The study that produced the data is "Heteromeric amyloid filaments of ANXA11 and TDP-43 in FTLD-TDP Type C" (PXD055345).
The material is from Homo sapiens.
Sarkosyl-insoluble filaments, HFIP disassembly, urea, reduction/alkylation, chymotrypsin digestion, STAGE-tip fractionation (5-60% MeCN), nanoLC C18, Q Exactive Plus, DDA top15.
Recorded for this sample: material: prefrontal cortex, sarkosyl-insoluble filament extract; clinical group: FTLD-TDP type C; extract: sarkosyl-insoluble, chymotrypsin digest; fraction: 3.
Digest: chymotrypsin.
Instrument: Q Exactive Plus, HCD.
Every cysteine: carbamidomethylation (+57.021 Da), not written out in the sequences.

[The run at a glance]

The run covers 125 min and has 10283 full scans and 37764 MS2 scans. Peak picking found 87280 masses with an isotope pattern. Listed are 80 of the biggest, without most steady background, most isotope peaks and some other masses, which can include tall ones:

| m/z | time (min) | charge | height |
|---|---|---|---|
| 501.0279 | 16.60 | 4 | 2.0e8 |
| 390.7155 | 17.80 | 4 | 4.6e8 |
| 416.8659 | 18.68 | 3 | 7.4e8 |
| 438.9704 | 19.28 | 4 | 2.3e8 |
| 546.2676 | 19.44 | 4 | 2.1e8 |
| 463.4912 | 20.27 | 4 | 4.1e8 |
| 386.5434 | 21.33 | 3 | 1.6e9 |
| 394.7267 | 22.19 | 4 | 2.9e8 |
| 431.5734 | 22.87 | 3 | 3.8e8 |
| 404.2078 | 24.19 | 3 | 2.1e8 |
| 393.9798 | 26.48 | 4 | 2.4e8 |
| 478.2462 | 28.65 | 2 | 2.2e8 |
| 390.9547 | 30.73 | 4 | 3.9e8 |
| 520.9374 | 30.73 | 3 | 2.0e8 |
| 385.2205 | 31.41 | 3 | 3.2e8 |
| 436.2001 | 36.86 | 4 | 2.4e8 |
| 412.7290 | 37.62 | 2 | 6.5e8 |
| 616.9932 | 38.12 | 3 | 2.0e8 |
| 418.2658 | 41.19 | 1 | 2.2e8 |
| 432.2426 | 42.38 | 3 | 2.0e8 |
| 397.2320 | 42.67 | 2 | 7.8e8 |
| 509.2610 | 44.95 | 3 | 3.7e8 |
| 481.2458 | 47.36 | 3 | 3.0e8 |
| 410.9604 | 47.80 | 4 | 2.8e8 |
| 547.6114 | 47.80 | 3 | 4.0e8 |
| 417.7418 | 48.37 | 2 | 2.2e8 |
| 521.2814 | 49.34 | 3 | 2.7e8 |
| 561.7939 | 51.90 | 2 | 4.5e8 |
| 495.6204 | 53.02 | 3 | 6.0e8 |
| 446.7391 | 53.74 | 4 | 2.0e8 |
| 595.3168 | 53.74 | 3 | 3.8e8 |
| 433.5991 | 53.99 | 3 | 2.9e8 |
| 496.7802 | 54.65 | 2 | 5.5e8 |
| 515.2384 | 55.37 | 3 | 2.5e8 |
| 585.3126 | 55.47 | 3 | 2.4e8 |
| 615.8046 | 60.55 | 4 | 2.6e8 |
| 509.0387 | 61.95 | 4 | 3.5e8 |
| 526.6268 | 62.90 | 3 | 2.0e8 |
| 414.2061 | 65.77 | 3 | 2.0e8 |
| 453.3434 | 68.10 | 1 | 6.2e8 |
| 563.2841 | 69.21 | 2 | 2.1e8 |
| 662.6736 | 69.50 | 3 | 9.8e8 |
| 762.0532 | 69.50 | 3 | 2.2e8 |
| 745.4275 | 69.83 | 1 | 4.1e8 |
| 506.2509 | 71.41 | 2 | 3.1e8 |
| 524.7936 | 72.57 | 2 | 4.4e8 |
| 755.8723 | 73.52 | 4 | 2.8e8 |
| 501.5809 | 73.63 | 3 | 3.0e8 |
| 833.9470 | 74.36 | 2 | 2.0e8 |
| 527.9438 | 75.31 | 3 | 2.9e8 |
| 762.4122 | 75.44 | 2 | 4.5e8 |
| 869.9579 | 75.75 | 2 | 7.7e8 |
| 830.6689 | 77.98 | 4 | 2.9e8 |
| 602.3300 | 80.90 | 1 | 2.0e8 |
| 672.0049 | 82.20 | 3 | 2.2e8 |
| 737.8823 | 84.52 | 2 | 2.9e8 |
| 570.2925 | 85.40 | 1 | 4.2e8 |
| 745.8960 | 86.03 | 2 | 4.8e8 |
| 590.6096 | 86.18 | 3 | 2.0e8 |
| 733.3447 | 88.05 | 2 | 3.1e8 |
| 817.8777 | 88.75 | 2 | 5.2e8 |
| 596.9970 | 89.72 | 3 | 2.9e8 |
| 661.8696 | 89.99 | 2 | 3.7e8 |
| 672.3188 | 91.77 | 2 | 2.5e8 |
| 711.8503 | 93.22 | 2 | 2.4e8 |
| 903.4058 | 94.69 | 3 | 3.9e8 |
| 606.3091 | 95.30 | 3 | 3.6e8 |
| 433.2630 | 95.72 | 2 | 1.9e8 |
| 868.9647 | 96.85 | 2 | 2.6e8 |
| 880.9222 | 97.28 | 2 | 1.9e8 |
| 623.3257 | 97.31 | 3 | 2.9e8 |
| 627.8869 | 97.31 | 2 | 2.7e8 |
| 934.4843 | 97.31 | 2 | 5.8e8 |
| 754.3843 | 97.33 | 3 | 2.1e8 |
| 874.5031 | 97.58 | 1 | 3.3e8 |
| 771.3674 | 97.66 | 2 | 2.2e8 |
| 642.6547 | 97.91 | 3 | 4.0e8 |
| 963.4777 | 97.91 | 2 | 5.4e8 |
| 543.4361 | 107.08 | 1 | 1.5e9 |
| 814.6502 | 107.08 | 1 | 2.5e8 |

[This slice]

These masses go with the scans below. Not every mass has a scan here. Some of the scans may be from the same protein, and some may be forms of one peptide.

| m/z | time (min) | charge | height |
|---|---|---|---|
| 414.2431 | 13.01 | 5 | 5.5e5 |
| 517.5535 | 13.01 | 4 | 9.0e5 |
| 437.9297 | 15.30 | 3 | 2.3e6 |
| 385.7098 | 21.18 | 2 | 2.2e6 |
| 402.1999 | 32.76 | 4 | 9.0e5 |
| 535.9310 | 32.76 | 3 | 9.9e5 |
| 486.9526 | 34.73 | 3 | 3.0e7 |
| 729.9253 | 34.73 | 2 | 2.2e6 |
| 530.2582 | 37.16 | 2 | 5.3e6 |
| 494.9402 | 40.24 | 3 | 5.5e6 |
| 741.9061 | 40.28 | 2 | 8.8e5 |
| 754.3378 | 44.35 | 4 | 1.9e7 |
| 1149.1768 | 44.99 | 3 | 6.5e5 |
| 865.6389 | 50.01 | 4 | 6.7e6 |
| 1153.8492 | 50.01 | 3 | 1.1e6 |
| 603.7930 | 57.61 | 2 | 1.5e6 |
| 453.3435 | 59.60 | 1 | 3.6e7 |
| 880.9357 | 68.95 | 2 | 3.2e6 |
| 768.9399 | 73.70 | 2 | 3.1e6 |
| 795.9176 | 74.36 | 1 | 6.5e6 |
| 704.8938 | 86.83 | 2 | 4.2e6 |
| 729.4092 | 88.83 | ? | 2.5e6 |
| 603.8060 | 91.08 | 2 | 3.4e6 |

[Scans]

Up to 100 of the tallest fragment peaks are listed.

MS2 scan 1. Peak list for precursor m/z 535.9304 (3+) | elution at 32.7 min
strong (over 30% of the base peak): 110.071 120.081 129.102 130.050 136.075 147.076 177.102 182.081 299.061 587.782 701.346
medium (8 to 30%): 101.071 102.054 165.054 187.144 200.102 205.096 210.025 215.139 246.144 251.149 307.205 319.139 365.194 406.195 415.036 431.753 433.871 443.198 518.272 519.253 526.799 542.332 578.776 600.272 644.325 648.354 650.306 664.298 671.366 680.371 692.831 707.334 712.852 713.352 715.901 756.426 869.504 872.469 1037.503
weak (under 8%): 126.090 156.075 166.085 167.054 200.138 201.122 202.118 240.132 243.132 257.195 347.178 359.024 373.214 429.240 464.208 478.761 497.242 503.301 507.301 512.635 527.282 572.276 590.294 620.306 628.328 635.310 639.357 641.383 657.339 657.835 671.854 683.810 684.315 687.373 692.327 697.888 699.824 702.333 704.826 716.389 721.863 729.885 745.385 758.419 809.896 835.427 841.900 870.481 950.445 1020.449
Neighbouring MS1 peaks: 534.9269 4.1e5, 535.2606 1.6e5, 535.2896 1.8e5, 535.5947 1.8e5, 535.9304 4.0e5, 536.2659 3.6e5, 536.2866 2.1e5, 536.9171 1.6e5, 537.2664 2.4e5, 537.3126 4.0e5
Matched peaks:
y(1) +Y 182.081
y(4) +PGQ 464.208
y(5) +R 620.306
y(6) +S 707.334
y(9) +SDK 1037.503
y(9)²⁺ 519.253
y(10)²⁺ +H 587.782
y(11)²⁺ +L 644.325
y(12)²⁺ +N 701.346
b(2) +GF 205.096
b(3) +N 319.139
b(13)²⁺ 712.852
y(10)-H2O²⁺ 578.776
y(11)-H2O²⁺ 635.310
y(12)-NH3²⁺ 692.831
a(2) 177.102
internal NLH 365.194
immonium Q 101.071
immonium H 110.071
immonium F 120.081
immonium Y 136.075
b(13)²⁺ M+1 713.352
Peptide call: GFNLHSDKSRPGQY, 99%
Protein: Na(+)/H(+) exchange regulatory cofactor NHE-RF2 (NHERF2, Q15599)

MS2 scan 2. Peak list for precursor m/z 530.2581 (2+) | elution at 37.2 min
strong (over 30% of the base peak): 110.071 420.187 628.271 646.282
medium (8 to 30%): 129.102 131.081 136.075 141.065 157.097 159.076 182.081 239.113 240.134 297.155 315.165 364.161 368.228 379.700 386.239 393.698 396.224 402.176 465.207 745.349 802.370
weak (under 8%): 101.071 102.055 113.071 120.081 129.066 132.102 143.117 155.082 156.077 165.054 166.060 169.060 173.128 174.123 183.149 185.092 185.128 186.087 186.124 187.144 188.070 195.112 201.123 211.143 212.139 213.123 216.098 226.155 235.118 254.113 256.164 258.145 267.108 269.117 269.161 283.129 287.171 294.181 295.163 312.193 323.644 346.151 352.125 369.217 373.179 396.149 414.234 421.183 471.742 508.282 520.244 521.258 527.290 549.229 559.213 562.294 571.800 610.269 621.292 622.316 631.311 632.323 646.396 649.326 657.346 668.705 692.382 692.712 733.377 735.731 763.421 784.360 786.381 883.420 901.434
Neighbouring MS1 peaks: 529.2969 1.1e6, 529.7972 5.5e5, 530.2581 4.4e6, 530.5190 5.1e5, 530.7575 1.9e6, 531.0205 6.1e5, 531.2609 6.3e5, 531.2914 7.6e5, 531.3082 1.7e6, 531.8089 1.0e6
Matched peaks:
y(1) +Y 182.081
y(2) +T 283.129
y(3) +H 420.187
y(4) +E 549.229
y(5) +P 646.282
y(5)²⁺ 323.644
y(6) +V 745.349
y(6)²⁺ 373.179
y(7) +G 802.370
y(8) +V 901.434
b(2) +GT 159.076
b(3) +V 258.145
b(4) +G 315.165
b(5) +V 414.234
y(3)-H2O 402.176
y(5)-H2O 628.271
y(7)-H2O 784.360
y(8)-H2O 883.420
b(2)-H2O 141.065
b(3)-H2O 240.134
b(4)-H2O 297.155
b(5)-H2O 396.224
b(7)-H2O 622.316
a(2) 131.081
a(4) 287.171
a(5) 386.239
internal VG-CO 129.102
internal VG 157.097
internal TV-CO 173.128
internal TV 201.123
internal HT 239.113
internal VGV 256.164
internal EH 267.108
internal PEH-H2O 346.151
internal PEH 364.161
internal PEHT 465.207
immonium E 102.055
immonium H 110.071
immonium Y 136.075
Peptide call: GTVGVPEHTY, 99%
Protein: Thy-1 membrane glycoprotein (THY1, P04216)

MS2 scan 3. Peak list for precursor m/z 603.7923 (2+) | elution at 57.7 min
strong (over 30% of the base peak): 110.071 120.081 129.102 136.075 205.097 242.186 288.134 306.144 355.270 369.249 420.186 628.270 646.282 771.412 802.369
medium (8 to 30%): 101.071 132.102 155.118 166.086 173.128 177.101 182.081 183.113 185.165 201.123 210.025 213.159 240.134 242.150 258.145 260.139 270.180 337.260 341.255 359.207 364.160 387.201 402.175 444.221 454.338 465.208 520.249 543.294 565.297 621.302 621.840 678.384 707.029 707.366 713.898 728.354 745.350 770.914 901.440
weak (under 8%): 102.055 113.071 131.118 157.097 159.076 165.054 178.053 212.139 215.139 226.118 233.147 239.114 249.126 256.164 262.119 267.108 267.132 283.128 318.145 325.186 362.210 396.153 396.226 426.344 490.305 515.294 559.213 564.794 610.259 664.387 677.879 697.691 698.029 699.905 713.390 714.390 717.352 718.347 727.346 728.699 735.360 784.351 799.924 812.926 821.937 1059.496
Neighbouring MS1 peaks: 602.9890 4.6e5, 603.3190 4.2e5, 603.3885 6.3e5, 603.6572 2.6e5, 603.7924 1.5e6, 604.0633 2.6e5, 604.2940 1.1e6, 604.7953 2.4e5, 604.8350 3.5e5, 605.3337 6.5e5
Relative to scan 2, this peptide measures about 147.07 Da heavier. Recurring here: that scan's y(1), y(2), y(3), y(5), y(6), y(7) and y(8). Moved by the same mass: scan 2's b(2) to 306.144 (b(3) here).
Matched peaks:
y(1) +Y 182.081
y(2) +T 283.128
y(3) +H 420.186
y(5) +PE 646.282
y(6) +V 745.350
y(7) +G 802.369
y(8) +V 901.440
b(2) +FG 205.097
b(3) +T 306.144
y(3)-H2O 402.175
y(5)-H2O 628.270
y(6)-H2O 727.346
b(3)-H2O 288.134
b(4)-H2O 387.201
b(5)-H2O 444.221
b(6)-H2O 543.294
a(2) 177.101
internal GTV-H2O 240.134
internal VGV 256.164
internal GTV 258.145
internal PEH 364.160
internal PEHT 465.208
immonium E 102.055
immonium H 110.071
immonium F 120.081
immonium Y 136.075
Peptide call: FGTVGVPEHTY, 99%
Protein: Thy-1 membrane glycoprotein (THY1, P04216)

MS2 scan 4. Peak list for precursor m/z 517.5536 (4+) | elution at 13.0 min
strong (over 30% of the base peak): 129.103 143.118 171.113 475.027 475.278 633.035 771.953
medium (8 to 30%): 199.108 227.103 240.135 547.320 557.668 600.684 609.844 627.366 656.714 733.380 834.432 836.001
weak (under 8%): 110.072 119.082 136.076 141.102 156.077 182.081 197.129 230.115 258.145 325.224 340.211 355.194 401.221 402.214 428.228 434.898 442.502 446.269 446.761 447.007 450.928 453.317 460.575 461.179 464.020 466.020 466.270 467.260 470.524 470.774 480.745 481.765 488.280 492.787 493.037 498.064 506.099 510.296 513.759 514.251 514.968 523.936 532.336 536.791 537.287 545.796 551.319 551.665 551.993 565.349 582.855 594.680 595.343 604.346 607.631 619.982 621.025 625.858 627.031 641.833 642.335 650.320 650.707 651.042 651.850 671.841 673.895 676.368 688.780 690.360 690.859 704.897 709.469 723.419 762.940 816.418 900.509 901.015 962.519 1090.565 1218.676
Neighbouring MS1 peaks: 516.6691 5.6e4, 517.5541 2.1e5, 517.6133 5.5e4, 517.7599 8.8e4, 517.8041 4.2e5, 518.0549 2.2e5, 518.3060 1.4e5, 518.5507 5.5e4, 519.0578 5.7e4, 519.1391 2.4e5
Matched peaks:
y(4) 446.269
y(5) +T 547.320
y(6) +E 676.368
y(7) +G 733.380
y(8) +T 834.432
y(9) +K 962.519
y(9)²⁺ 481.765
y(10) +Q 1090.565
y(10)²⁺ 545.796
y(11) +K 1218.676
y(11)²⁺ 609.844
y(12)²⁺ +K 673.895
y(13)²⁺ +V 723.419
y(14)²⁺ +P 771.953
y(14)³⁺ 514.968
y(15)²⁺ +K 836.001
y(15)³⁺ 557.668
y(16)²⁺ +E 900.509
y(16)³⁺ 600.684
y(17)³⁺ +P 633.035
y(17)⁴⁺ 475.027
y(18)³⁺ +A 656.714
y(18)⁴⁺ 492.787
b(2) +VA 171.113
y(8)-H2O 816.418
y(10)-H2O²⁺ 536.791
y(10)-NH3²⁺ 537.287
y(14)-H2O²⁺ 762.940
b(6)-H2O 604.346
a(2) 143.118
internal PV 197.129
internal PE-CO 199.108
internal PE 227.103
internal EK-H2O 240.135
internal EK 258.145
internal KPV 325.224
internal KPVK 453.317
internal PEKPV 551.319
internal PVKKQK 709.469
y(17)⁴⁺ M+1 475.278
y(18)⁴⁺ M+1 493.037
y(16)²⁺ M+1 901.015
Peptide call: VAPEKPVKKQKTGETSRAL, 99%
Protein: Activated RNA polymerase II transcriptional coactivator p15 (SUB1, P53999)

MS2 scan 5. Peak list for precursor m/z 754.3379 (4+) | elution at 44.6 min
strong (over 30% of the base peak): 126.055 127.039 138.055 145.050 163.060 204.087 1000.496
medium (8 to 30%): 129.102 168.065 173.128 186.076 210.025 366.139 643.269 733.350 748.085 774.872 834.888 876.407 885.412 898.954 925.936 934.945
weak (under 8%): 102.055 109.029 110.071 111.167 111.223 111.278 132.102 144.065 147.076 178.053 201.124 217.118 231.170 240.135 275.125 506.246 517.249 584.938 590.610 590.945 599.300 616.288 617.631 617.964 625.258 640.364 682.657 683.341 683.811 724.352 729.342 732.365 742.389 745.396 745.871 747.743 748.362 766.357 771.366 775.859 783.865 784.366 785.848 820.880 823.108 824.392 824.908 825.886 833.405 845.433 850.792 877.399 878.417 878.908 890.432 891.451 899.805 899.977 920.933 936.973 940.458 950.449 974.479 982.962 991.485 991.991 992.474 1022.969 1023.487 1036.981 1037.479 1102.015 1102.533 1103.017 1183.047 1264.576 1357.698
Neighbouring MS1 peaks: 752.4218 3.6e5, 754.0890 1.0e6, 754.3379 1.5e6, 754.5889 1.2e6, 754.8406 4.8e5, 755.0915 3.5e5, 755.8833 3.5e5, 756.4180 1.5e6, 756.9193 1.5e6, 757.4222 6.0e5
Matched peaks:
y(1) +L 132.102
y(2) +V 231.170
b(2) +HH 275.125
b(6) 643.269
b(9) +PPI 950.449
b(10) +S 1037.479
b(13)²⁺ +SQN 683.811
b(14)²⁺ +V 733.350
b(15)²⁺ +T 783.865
b(16)²⁺ +V 833.405
b(6)-H2O 625.258
b(14)-H2O²⁺ 724.352
b(15)-H2O²⁺ 774.872
b(16)-H2O²⁺ 824.392
oxonium HexNAc fragment 138.055
oxonium HexNAc fragment 144.065
oxonium HexNAc-2H2O 168.065
oxonium HexNAc-H2O 186.076
oxonium HexNAc 204.087
oxonium HexHexNAc 366.139
Y0²⁺ 898.954
Y1²⁺ 1000.496
Y2²⁺ 1102.015
Y3²⁺ 1183.047
internal IS-CO 173.128
internal IS 201.124
immonium H 110.071
b(15)²⁺ M+1 784.366
Peptide call: HHSGHSPPISSQN[Glycan:HexNAc2Hex5]VTVL picked at isotope +1, 90%
Protein: Thy-1 membrane glycoprotein (THY1, P04216)

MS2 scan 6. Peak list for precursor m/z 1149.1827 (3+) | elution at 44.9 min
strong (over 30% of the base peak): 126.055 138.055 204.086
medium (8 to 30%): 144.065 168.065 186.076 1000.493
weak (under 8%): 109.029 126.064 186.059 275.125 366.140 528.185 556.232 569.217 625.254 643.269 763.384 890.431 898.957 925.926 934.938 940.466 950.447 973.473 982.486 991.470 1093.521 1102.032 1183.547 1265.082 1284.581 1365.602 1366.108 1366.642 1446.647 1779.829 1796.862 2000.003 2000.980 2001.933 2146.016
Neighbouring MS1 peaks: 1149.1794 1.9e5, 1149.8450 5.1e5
Matched peaks:
b(2) +HH 275.125
b(5) +SGH 556.232
b(6) +S 643.269
b(9) +PPI 950.447
b(13) 1366.642
b(6)-H2O 625.254
oxonium HexNAc fragment 138.055
oxonium HexNAc fragment 144.065
oxonium HexNAc-2H2O 168.065
oxonium HexNAc-H2O 186.076
oxonium HexNAc 204.086
oxonium HexHexNAc 366.140
oxonium Hex2HexNAc 528.185
Y0²⁺ 898.957
Y1²⁺ 1000.493
Y2²⁺ 1102.032
Y1 2000.003
Y1+Fuc 2146.016
Peptide call: HHSGHSPPISSQN[Glycan:HexNAc5Hex3Fuc1]VTVL picked at isotope +1, 90%
Protein: Thy-1 membrane glycoprotein (THY1, P04216)

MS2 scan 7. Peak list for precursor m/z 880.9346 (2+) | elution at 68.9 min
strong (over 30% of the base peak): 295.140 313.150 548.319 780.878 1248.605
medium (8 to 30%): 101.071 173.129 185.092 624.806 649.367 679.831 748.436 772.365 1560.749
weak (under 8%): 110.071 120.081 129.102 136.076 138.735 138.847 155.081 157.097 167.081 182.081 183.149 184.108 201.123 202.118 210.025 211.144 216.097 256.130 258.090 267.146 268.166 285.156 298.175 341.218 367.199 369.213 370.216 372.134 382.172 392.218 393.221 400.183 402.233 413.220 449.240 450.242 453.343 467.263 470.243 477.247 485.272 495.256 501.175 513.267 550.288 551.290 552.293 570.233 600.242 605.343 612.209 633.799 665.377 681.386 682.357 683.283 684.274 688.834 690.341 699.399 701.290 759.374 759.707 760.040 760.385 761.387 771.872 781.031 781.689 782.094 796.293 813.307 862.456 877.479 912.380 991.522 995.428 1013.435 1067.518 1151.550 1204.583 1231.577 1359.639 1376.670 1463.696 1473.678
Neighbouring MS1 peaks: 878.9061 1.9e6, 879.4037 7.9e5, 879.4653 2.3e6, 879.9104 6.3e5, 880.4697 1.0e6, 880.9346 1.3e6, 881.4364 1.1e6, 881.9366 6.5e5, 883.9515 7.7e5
Matched peaks:
y(1) +Y 182.081
y(4) +PRI 548.319
y(5) +T 649.367
y(6) +V 748.436
y(7) +E 877.479
y(8) +N 991.522
y(9) +C 1151.550
y(10) +P 1248.605
y(10)²⁺ 624.806
y(11) +Q 1376.670
y(11)²⁺ 688.834
y(12) +S 1463.696
y(13) +P 1560.749
y(13)²⁺ 780.878
b(2) +SL 201.123
b(3) +P 298.175
b(5) +SQ 513.267
b(9) 1013.435
y(10)-NH3 1231.577
y(11)-NH3 1359.639
y(11)-H2O²⁺ 679.831
y(13)-H2O²⁺ 771.872
y(13)-NH3²⁺ 772.365
b(4)-H2O 367.199
b(5)-H2O 495.256
b(9)-H2O 995.428
a(2) 173.129
a(5) 485.272
internal PS-CO 157.097
internal PS-H2O 167.081
internal LP-CO 183.149
internal PS 185.092
internal LP 211.144
internal SQ 216.097
internal PC 258.090
internal PSQ-H2O 295.140
internal PSQ 313.150
internal PCN 372.134
internal PCNE 501.175
internal PSQPC 570.233
internal PCNEV 600.242
internal PSQPCN 684.274
internal PCNEVT 701.290
immonium Q 101.071
immonium Y 136.076
Peptide call: SLPSQPCNEVTPRIY, 99%
Protein: Dual specificity protein phosphatase 3 (DUSP3, P51452)

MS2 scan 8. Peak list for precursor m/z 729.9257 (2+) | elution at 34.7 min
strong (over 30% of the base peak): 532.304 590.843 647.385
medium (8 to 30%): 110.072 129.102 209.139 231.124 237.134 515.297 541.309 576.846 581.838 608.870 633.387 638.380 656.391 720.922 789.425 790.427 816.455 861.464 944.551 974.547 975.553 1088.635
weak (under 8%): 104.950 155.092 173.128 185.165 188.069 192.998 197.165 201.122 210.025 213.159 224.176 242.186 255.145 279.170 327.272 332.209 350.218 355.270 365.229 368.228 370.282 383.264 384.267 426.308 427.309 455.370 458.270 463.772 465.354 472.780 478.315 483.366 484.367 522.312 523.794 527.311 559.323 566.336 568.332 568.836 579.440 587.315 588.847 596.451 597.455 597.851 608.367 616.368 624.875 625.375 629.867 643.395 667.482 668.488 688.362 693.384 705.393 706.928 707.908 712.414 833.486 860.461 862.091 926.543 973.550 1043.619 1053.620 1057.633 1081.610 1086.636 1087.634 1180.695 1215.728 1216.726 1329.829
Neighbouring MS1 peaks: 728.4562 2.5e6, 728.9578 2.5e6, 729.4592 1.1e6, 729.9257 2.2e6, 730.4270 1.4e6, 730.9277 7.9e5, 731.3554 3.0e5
Matched peaks:
y(2) +LF 279.170
y(4) +HV 515.297
y(5) +K 643.395
y(10)²⁺ 629.867
b(2) +SL 201.122
b(4) +TR 458.270
b(5) +E 587.315
b(6) +T 688.362
b(7) +K 816.455
b(8) +K 944.551
b(8)²⁺ 472.780
b(9) +H 1081.610
b(9)²⁺ 541.309
b(10)²⁺ +V 590.843
b(11)²⁺ +L 647.385
b(8)-H2O 926.543
b(8)-H2O²⁺ 463.772
b(9)-H2O²⁺ 532.304
b(10)-H2O²⁺ 581.838
b(11)-H2O²⁺ 638.380
a(2) 173.128
a(5) 559.323
a(9) 1053.620
prec-H2O²⁺ 720.922
internal VL-CO 185.165
internal HV-CO 209.139
internal VL 213.159
internal HV 237.134
internal HVL 350.218
internal KHV 365.229
internal KHVL 478.315
immonium H 110.072
Peptide call: SLTRETKKHVLF, 99%
Protein: Thy-1 membrane glycoprotein (THY1, P04216)

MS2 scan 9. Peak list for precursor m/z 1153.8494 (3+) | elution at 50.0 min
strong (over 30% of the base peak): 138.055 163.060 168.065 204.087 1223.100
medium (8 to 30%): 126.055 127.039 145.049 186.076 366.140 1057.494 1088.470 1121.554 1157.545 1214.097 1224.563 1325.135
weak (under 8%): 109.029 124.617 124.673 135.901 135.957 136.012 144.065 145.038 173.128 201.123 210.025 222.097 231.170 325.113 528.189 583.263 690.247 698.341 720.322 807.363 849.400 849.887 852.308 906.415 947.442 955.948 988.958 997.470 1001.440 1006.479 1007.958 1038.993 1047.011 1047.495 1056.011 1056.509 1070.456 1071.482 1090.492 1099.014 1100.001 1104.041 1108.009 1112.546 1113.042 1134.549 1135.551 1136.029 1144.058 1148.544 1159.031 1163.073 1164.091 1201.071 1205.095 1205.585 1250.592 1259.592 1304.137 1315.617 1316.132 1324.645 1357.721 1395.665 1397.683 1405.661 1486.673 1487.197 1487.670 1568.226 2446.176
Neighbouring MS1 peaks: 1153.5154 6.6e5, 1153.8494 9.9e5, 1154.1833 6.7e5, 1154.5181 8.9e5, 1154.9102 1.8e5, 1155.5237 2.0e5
Matched peaks:
y(2) +VL 231.170
b(5) 583.263
b(6) +H 720.322
b(7) +S 807.363
b(9) +GH 1001.440
b(10) +S 1088.470
b(13) +PPI 1395.665
b(13)²⁺ 698.341
b(16)²⁺ +SSQ 849.400
b(17)²⁺ +N 906.415
b(18)²⁺ +V 955.948
b(19)²⁺ +T 1006.479
b(20)²⁺ +V 1056.011
b(10)-H2O 1070.456
b(18)-NH3²⁺ 947.442
b(19)-H2O²⁺ 997.470
b(20)-H2O²⁺ 1047.011
b(20)-NH3²⁺ 1047.495
oxonium HexNAc fragment 138.055
oxonium HexNAc fragment 144.065
oxonium HexNAc-2H2O 168.065
oxonium HexNAc-H2O 186.076
oxonium HexNAc 204.087
oxonium HexHexNAc 366.140
oxonium Hex2HexNAc 528.189
Y0²⁺ 1121.554
Y1²⁺ 1223.100
Y2²⁺ 1324.645
Y3²⁺ 1405.661
Y4²⁺ 1486.673
internal IS-CO 173.128
internal IS 201.123
b(20)²⁺ M+1 1056.509
Y2²⁺ M+1 1325.135
Peptide call: TCALHHSGHSPPISSQN[Glycan:HexNAc2Hex5]VTVL picked at isotope +1, 90%
Protein: Thy-1 membrane glycoprotein (THY1, P04216)

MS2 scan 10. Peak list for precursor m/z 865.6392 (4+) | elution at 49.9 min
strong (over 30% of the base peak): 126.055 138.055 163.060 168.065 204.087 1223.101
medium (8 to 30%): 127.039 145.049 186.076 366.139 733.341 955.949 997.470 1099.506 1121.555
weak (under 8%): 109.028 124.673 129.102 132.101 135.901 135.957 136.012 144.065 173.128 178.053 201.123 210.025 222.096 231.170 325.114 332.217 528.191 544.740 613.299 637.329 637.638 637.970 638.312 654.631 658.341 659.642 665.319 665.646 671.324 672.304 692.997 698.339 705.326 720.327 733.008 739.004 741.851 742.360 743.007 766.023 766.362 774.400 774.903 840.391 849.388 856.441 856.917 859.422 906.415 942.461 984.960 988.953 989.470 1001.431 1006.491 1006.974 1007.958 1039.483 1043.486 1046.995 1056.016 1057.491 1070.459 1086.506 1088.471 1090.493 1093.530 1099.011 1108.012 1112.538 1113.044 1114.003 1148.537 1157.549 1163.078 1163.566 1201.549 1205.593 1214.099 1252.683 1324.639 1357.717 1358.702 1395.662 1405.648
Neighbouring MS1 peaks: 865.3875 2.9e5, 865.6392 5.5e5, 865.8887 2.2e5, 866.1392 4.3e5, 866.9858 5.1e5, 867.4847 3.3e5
Matched peaks:
y(1) +L 132.101
y(2) +V 231.170
y(3) +T 332.217
y(18)³⁺ 637.329
b(6) 720.327
b(9) +SGH 1001.431
b(10) +S 1088.471
b(10)²⁺ 544.740
b(13) +PPI 1395.662
b(13)²⁺ 698.339
b(14)²⁺ +S 741.851
b(16)²⁺ +SQ 849.388
b(17)²⁺ +N 906.415
b(18)²⁺ +V 955.949
b(18)³⁺ 637.638
b(19)²⁺ +T 1006.491
b(19)³⁺ 671.324
b(20)²⁺ +V 1056.016
b(10)-H2O 1070.459
b(16)-H2O²⁺ 840.391
b(19)-H2O²⁺ 997.470
b(20)-H2O²⁺ 1046.995
oxonium HexNAc fragment 138.055
oxonium HexNAc fragment 144.065
oxonium HexNAc-2H2O 168.065
oxonium HexNAc-H2O 186.076
oxonium HexNAc 204.087
oxonium HexHexNAc 366.139
oxonium Hex2HexNAc 528.191
Y0²⁺ 1121.555
Y1²⁺ 1223.101
Y2²⁺ 1324.639
Y3²⁺ 1405.648
internal IS-CO 173.128
internal IS 201.123
b(18)³⁺ M+1 637.970
Peptide call: TCALHHSGHSPPISSQN[Glycan:HexNAc2Hex5]VTVL picked at isotope +1, 90%
Protein: Thy-1 membrane glycoprotein (THY1, P04216)

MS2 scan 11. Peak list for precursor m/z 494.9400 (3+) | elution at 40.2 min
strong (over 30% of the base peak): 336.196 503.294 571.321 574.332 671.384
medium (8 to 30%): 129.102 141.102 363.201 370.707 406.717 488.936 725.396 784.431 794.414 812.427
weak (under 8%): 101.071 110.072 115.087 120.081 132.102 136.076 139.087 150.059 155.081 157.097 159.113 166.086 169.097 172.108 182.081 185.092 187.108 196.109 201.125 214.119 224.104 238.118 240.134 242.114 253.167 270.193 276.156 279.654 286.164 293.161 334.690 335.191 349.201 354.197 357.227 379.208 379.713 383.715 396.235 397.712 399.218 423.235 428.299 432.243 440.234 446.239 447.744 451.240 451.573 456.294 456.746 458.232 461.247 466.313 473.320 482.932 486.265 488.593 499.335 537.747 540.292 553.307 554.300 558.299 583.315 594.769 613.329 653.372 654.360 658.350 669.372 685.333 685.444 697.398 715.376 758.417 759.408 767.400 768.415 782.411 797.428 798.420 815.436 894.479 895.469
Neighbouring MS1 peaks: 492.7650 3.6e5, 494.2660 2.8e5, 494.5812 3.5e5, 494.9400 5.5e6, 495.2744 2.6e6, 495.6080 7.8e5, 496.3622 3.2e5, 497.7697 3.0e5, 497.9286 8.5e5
Matched peaks:
y(1) +L 132.102
y(3) +SG 276.156
y(5) +AR 503.294
y(6) +A 574.332
y(7) +P 671.384
y(7)²⁺ 336.196
y(8) +S 758.417
y(8)²⁺ 379.713
y(9) +G 815.436
y(10)²⁺ +P 456.746
b(2) +IR 270.193
b(3) +S 357.227
b(4) +V 456.294
b(5) +D 571.321
b(5)²⁺ 286.164
b(6)²⁺ +P 334.690
b(7) +G 725.396
b(7)²⁺ 363.201
b(8) +S 812.427
b(8)²⁺ 406.717
y(5)-NH3 486.265
y(7)-H2O 653.372
y(7)-NH3 654.360
y(8)-H2O²⁺ 370.707
y(9)-H2O 797.428
y(9)-H2O²⁺ 399.218
y(10)-H2O 894.479
y(10)-NH3 895.469
y(10)-H2O²⁺ 447.744
b(2)-NH3 253.167
b(5)-H2O 553.307
b(5)-NH3 554.300
b(7)-H2O²⁺ 354.197
b(8)-H2O 794.414
b(8)-H2O²⁺ 397.712
b(9)-H2O²⁺ 446.239
a(4) 428.299
a(7) 697.398
a(8) 784.431
prec-H2O³⁺ 488.936
internal PA-CO 141.102
internal PG 155.081
internal SP-CO 157.097
internal SV-CO 159.113
internal PA 169.097
internal SP 185.092
internal SV 187.108
internal PGS-H2O 224.104
internal PAA 240.134
internal PGS 242.114
internal PAAR 396.235
internal PAARSG 540.292
Peptide call: IRSVDPGSPAARSGL, 99%
Protein: Na(+)/H(+) exchange regulatory cofactor NHE-RF2 (NHERF2, Q15599)

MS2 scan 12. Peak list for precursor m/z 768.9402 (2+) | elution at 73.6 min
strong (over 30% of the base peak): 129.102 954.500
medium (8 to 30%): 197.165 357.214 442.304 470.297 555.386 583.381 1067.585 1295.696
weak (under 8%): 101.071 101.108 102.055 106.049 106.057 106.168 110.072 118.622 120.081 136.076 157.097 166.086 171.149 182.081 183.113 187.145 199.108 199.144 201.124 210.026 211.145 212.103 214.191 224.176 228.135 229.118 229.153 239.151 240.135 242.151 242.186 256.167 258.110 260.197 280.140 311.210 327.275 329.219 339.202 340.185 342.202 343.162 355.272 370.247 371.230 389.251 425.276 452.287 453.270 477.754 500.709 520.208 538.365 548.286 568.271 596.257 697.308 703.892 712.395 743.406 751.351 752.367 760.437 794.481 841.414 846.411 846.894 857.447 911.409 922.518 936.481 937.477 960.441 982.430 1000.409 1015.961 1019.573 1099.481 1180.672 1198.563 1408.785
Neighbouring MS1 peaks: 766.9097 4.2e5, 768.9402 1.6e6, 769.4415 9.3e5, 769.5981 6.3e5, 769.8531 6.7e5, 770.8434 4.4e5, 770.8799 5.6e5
Matched peaks:
y(3) +RTL 389.251
y(6) +PQE 743.406
y(7) +N 857.447
y(8) +P 954.500
y(8)²⁺ 477.754
y(9) +I 1067.585
y(10) +I 1180.672
y(11) +D 1295.696
y(12) +I 1408.785
b(2) +KI 242.186
b(3) +D 357.214
b(4) +I 470.297
b(5) +I 583.381
b(7) +PN 794.481
y(8)-NH3 937.477
b(2)-H2O 224.176
b(3)-H2O 339.202
b(3)-NH3 340.185
b(4)-H2O 452.287
b(4)-NH3 453.270
a(1) 101.108
a(2) 214.191
a(3) 329.219
a(4) 442.304
a(5) 555.386
internal ID-CO 201.124
internal IP 211.145
internal PN 212.103
internal ID 229.118
internal QE 258.110
internal IDI 342.202
immonium Q 101.071
immonium E 102.055
Peptide call: KIDIIPNPQERTL, 99%
Protein: Heat shock protein HSP 90-beta (HSP90AB1, P08238) (or a close relative)

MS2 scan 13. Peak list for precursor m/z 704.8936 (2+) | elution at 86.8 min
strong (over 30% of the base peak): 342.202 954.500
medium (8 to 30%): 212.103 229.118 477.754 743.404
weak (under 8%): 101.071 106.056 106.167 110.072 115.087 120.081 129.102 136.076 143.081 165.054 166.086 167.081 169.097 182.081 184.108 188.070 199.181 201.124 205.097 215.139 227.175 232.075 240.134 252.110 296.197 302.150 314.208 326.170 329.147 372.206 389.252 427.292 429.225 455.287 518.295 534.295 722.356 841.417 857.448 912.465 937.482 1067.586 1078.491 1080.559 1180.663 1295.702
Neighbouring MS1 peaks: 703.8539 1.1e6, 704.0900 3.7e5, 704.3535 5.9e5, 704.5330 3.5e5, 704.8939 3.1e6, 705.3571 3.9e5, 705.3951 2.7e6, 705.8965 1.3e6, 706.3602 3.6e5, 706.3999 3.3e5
Against scan 12, the neutral mass is about 128.09 Da lighter. Recurring here: that scan's y(3), y(6), y(7), y(8), y(8)²⁺, y(9), y(10) and y(11). Shifted by that mass: scan 12's b(3) to 229.118 (b(2) here), b(4) to 342.202 (b(3) here), b(5) to 455.287 (b(4) here).
Matched peaks:
y(3) +RTL 389.252
y(4) +E 518.295
y(6) +PQ 743.404
y(6)²⁺ 372.206
y(7) +N 857.448
y(7)²⁺ 429.225
y(8) +P 954.500
y(8)²⁺ 477.754
y(9) +I 1067.586
y(9)²⁺ 534.295
y(10) +I 1180.663
y(11) +D 1295.702
b(2) +ID 229.118
b(3) +I 342.202
b(4) +I 455.287
y(2)-H2O 215.139
y(8)-NH3 937.482
a(2) 201.124
a(3) 314.208
a(4) 427.292
internal PN-CO 184.108
internal II-CO 199.181
internal PN 212.103
internal II 227.175
internal PNPQER 722.356
immonium Q 101.071
Peptide call: IDIIPNPQERTL, 99%
Protein: Heat shock protein HSP 90-beta (HSP90AB1, P08238) (or a close relative)

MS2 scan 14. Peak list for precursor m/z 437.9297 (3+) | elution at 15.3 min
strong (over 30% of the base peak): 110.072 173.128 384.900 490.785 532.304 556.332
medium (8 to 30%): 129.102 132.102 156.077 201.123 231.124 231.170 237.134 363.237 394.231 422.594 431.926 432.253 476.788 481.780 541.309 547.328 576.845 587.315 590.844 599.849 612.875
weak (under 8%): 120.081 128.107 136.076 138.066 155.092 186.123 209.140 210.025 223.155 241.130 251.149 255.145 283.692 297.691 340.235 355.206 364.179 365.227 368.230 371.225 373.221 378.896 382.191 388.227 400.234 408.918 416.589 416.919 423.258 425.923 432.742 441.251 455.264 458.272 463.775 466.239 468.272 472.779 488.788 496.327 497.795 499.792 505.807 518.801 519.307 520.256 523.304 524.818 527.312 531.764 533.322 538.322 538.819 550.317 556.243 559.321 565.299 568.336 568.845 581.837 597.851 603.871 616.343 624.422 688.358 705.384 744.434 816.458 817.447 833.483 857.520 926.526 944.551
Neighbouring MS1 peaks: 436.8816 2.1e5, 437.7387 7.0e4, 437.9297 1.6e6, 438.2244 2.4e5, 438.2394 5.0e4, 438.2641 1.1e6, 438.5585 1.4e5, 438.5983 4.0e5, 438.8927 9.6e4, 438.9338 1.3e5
Compared with scan 8, the neutral mass is about 147.07 Da lighter. Recurring here: that scan's b(4), b(5), b(6), b(7), b(8), b(8)²⁺, b(9)²⁺ and b(10)²⁺. Shifted by that mass, divided by the ion's charge: scan 8's y(2) to 132.102 (y(1) here), y(4) to 368.230 (y(3) here), y(5) to 496.327 (y(4) here), y(10)²⁺ to 556.332 (y(9)²⁺ here).
Matched peaks:
y(1) +L 132.102
y(2) +V 231.170
y(3) +H 368.230
y(4) +K 496.327
y(5) +K 624.422
y(6)²⁺ +T 363.237
y(8)²⁺ +RE 505.807
y(9)²⁺ +T 556.332
y(9)³⁺ 371.225
y(10)²⁺ +L 612.875
y(10)³⁺ 408.918
b(2) +SL 201.123
b(4) +TR 458.272
b(5) +E 587.315
b(6) +T 688.358
b(7) +K 816.458
b(8) +K 944.551
b(8)²⁺ 472.779
b(9)²⁺ +H 541.309
b(10)²⁺ +V 590.844
y(9)-H2O²⁺ 547.328
y(10)-H2O²⁺ 603.871
b(8)-H2O²⁺ 463.775
b(9)-H2O²⁺ 532.304
b(10)-H2O²⁺ 581.837
a(2) 173.128
a(5) 559.321
prec-H2O³⁺ 431.926
prec-NH3³⁺ 432.253
internal HV-CO 209.140
internal HV 237.134
internal KHV 365.227
immonium H 110.072
Peptide call: SLTRETKKHVL, 99%
Protein: Thy-1 membrane glycoprotein (THY1, P04216)

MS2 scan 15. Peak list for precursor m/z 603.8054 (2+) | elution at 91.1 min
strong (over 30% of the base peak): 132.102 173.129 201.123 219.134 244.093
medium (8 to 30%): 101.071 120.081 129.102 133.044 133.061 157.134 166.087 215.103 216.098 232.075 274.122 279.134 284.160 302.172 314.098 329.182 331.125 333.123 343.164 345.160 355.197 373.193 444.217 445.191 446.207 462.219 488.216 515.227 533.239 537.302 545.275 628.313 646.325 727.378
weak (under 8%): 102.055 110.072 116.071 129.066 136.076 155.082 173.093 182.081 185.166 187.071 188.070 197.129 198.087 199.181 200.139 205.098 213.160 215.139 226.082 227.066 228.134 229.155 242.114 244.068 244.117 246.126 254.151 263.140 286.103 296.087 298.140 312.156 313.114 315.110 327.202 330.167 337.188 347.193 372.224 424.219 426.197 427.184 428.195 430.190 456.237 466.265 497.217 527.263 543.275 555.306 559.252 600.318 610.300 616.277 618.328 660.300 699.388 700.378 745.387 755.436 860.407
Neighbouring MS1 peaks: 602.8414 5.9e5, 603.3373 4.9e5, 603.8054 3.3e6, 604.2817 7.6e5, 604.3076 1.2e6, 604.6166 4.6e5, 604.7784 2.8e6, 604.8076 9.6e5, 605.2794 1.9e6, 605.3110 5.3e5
Matched peaks:
y(1) +L 132.102
y(2) +S 219.134
y(3) +Q 347.193
y(4) +D 462.219
b(2) +SL 201.123
b(3) +T 302.172
b(5) +AC 533.239
b(6) +L 646.325
b(7) +V 745.387
y(3)-H2O 329.182
y(3)-NH3 330.167
y(4)-NH3 445.191
y(5)-H2O 543.275
b(3)-H2O 284.160
b(4)-H2O 355.197
b(5)-H2O 515.227
b(6)-H2O 628.313
b(7)-H2O 727.378
a(2) 173.129
a(6) 618.328
internal TA-H2O 155.082
internal TA 173.093
internal LV-CO 185.166
internal LT-H2O 197.129
internal QS-H2O 198.087
internal LV 213.160
internal VD 215.103
internal LT 215.139
internal QS 216.098
internal AC 232.075
internal DQ 244.093
internal CL-CO 246.126
internal CL 274.122
internal DQS-H2O 313.114
internal TAC-H2O 315.110
internal DQS 331.125
internal TAC 333.123
internal VDQ 343.164
internal ACL 345.160
internal CLV 373.193
internal LTAC 446.207
internal CLVD 488.216
immonium Q 101.071
immonium C(cam) 133.044
Peptide call: SLTACLVDQSL, 99%
Protein: Thy-1 membrane glycoprotein (THY1, P04216)

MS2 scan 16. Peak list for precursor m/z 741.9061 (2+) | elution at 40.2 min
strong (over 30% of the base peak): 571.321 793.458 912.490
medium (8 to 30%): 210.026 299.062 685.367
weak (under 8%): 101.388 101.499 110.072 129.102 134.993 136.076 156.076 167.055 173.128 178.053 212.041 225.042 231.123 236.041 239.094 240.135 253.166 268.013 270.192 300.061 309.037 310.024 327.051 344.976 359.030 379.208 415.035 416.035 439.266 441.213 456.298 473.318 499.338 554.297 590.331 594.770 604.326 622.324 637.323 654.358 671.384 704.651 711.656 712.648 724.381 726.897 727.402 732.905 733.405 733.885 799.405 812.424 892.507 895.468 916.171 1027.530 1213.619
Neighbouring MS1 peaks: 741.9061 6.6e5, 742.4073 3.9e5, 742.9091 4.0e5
Same neutral mass as scan 11, in a different charge state and at about the same time. The peaks in common include scan 11's b(2), b(4), b(5), b(8) and y(7).
Matched peaks:
y(7) 671.384
y(10) +PGS 912.490
y(11) +D 1027.530
y(13) +SV 1213.619
y(14)²⁺ +R 685.367
b(2) +IR 270.192
b(4) +SV 456.298
b(5) +D 571.321
b(8) +PGS 812.424
b(12)²⁺ 604.326
y(7)-NH3 654.358
y(10)-NH3 895.468
b(2)-NH3 253.166
b(4)-NH3 439.266
b(5)-NH3 554.297
prec-H2O²⁺ 732.905
prec-NH3²⁺ 733.405
internal PAA 240.135
Peptide call: IRSVDPGSPAARSGL, 90%
Protein: Na(+)/H(+) exchange regulatory cofactor NHE-RF2 (NHERF2, Q15599)

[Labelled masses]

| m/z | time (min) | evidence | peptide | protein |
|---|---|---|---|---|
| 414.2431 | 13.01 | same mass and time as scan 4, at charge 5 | VAPEKPVKKQKTGETSRAL | SUB1 |
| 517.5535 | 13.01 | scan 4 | VAPEKPVKKQKTGETSRAL | SUB1 |
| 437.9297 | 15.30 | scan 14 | SLTRETKKHVL | THY1 |
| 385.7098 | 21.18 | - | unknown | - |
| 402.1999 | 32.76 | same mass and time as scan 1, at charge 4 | GFNLHSDKSRPGQY | NHERF2 |
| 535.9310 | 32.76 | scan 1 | GFNLHSDKSRPGQY | NHERF2 |
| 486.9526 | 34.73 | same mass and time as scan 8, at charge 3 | SLTRETKKHVLF | THY1 |
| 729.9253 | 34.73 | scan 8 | SLTRETKKHVLF | THY1 |
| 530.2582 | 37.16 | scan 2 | GTVGVPEHTY | THY1 |
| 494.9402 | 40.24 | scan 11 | IRSVDPGSPAARSGL | NHERF2 |
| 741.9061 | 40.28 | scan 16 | IRSVDPGSPAARSGL | NHERF2 |
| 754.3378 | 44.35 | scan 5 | HHSGHSPPISSQN[Glycan:HexNAc2Hex5]VTVL picked at isotope +1 | THY1 |
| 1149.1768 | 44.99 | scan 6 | HHSGHSPPISSQN[Glycan:HexNAc5Hex3Fuc1]VTVL picked at isotope +1 | THY1 |
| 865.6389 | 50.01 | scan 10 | TCALHHSGHSPPISSQN[Glycan:HexNAc2Hex5]VTVL picked at isotope +1 | THY1 |
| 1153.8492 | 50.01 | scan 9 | TCALHHSGHSPPISSQN[Glycan:HexNAc2Hex5]VTVL picked at isotope +1 | THY1 |
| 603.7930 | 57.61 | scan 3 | FGTVGVPEHTY | THY1 |
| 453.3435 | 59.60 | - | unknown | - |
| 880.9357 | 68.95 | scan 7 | SLPSQPCNEVTPRIY | DUSP3 |
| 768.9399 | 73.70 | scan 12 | KIDIIPNPQERTL | HSP90AB1 (or a close relative) |
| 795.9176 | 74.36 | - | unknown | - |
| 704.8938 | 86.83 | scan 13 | IDIIPNPQERTL | HSP90AB1 (or a close relative) |
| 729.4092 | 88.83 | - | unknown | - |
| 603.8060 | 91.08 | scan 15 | SLTACLVDQSL | THY1 |

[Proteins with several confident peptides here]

- Scans 1, 11 and 16: 2 peptides of Na(+)/H(+) exchange regulatory cofactor NHE-RF2 (NHERF2, Q15599). These scans cover residues 162-190 of its 337 residues.
- Scans 2, 3, 5, 6, 8, 9, 10, 14 and 15: 7 peptides of Thy-1 membrane glycoprotein (THY1, P04216). These scans cover residues 24-34, 53-74 and 103-123 of its 161 residues.
- Scans 12 and 13: 2 peptides of Heat shock protein HSP 90-beta (HSP90AB1, P08238). These scans cover residues 72-84 of its 724 residues. Each could also come from a close relative.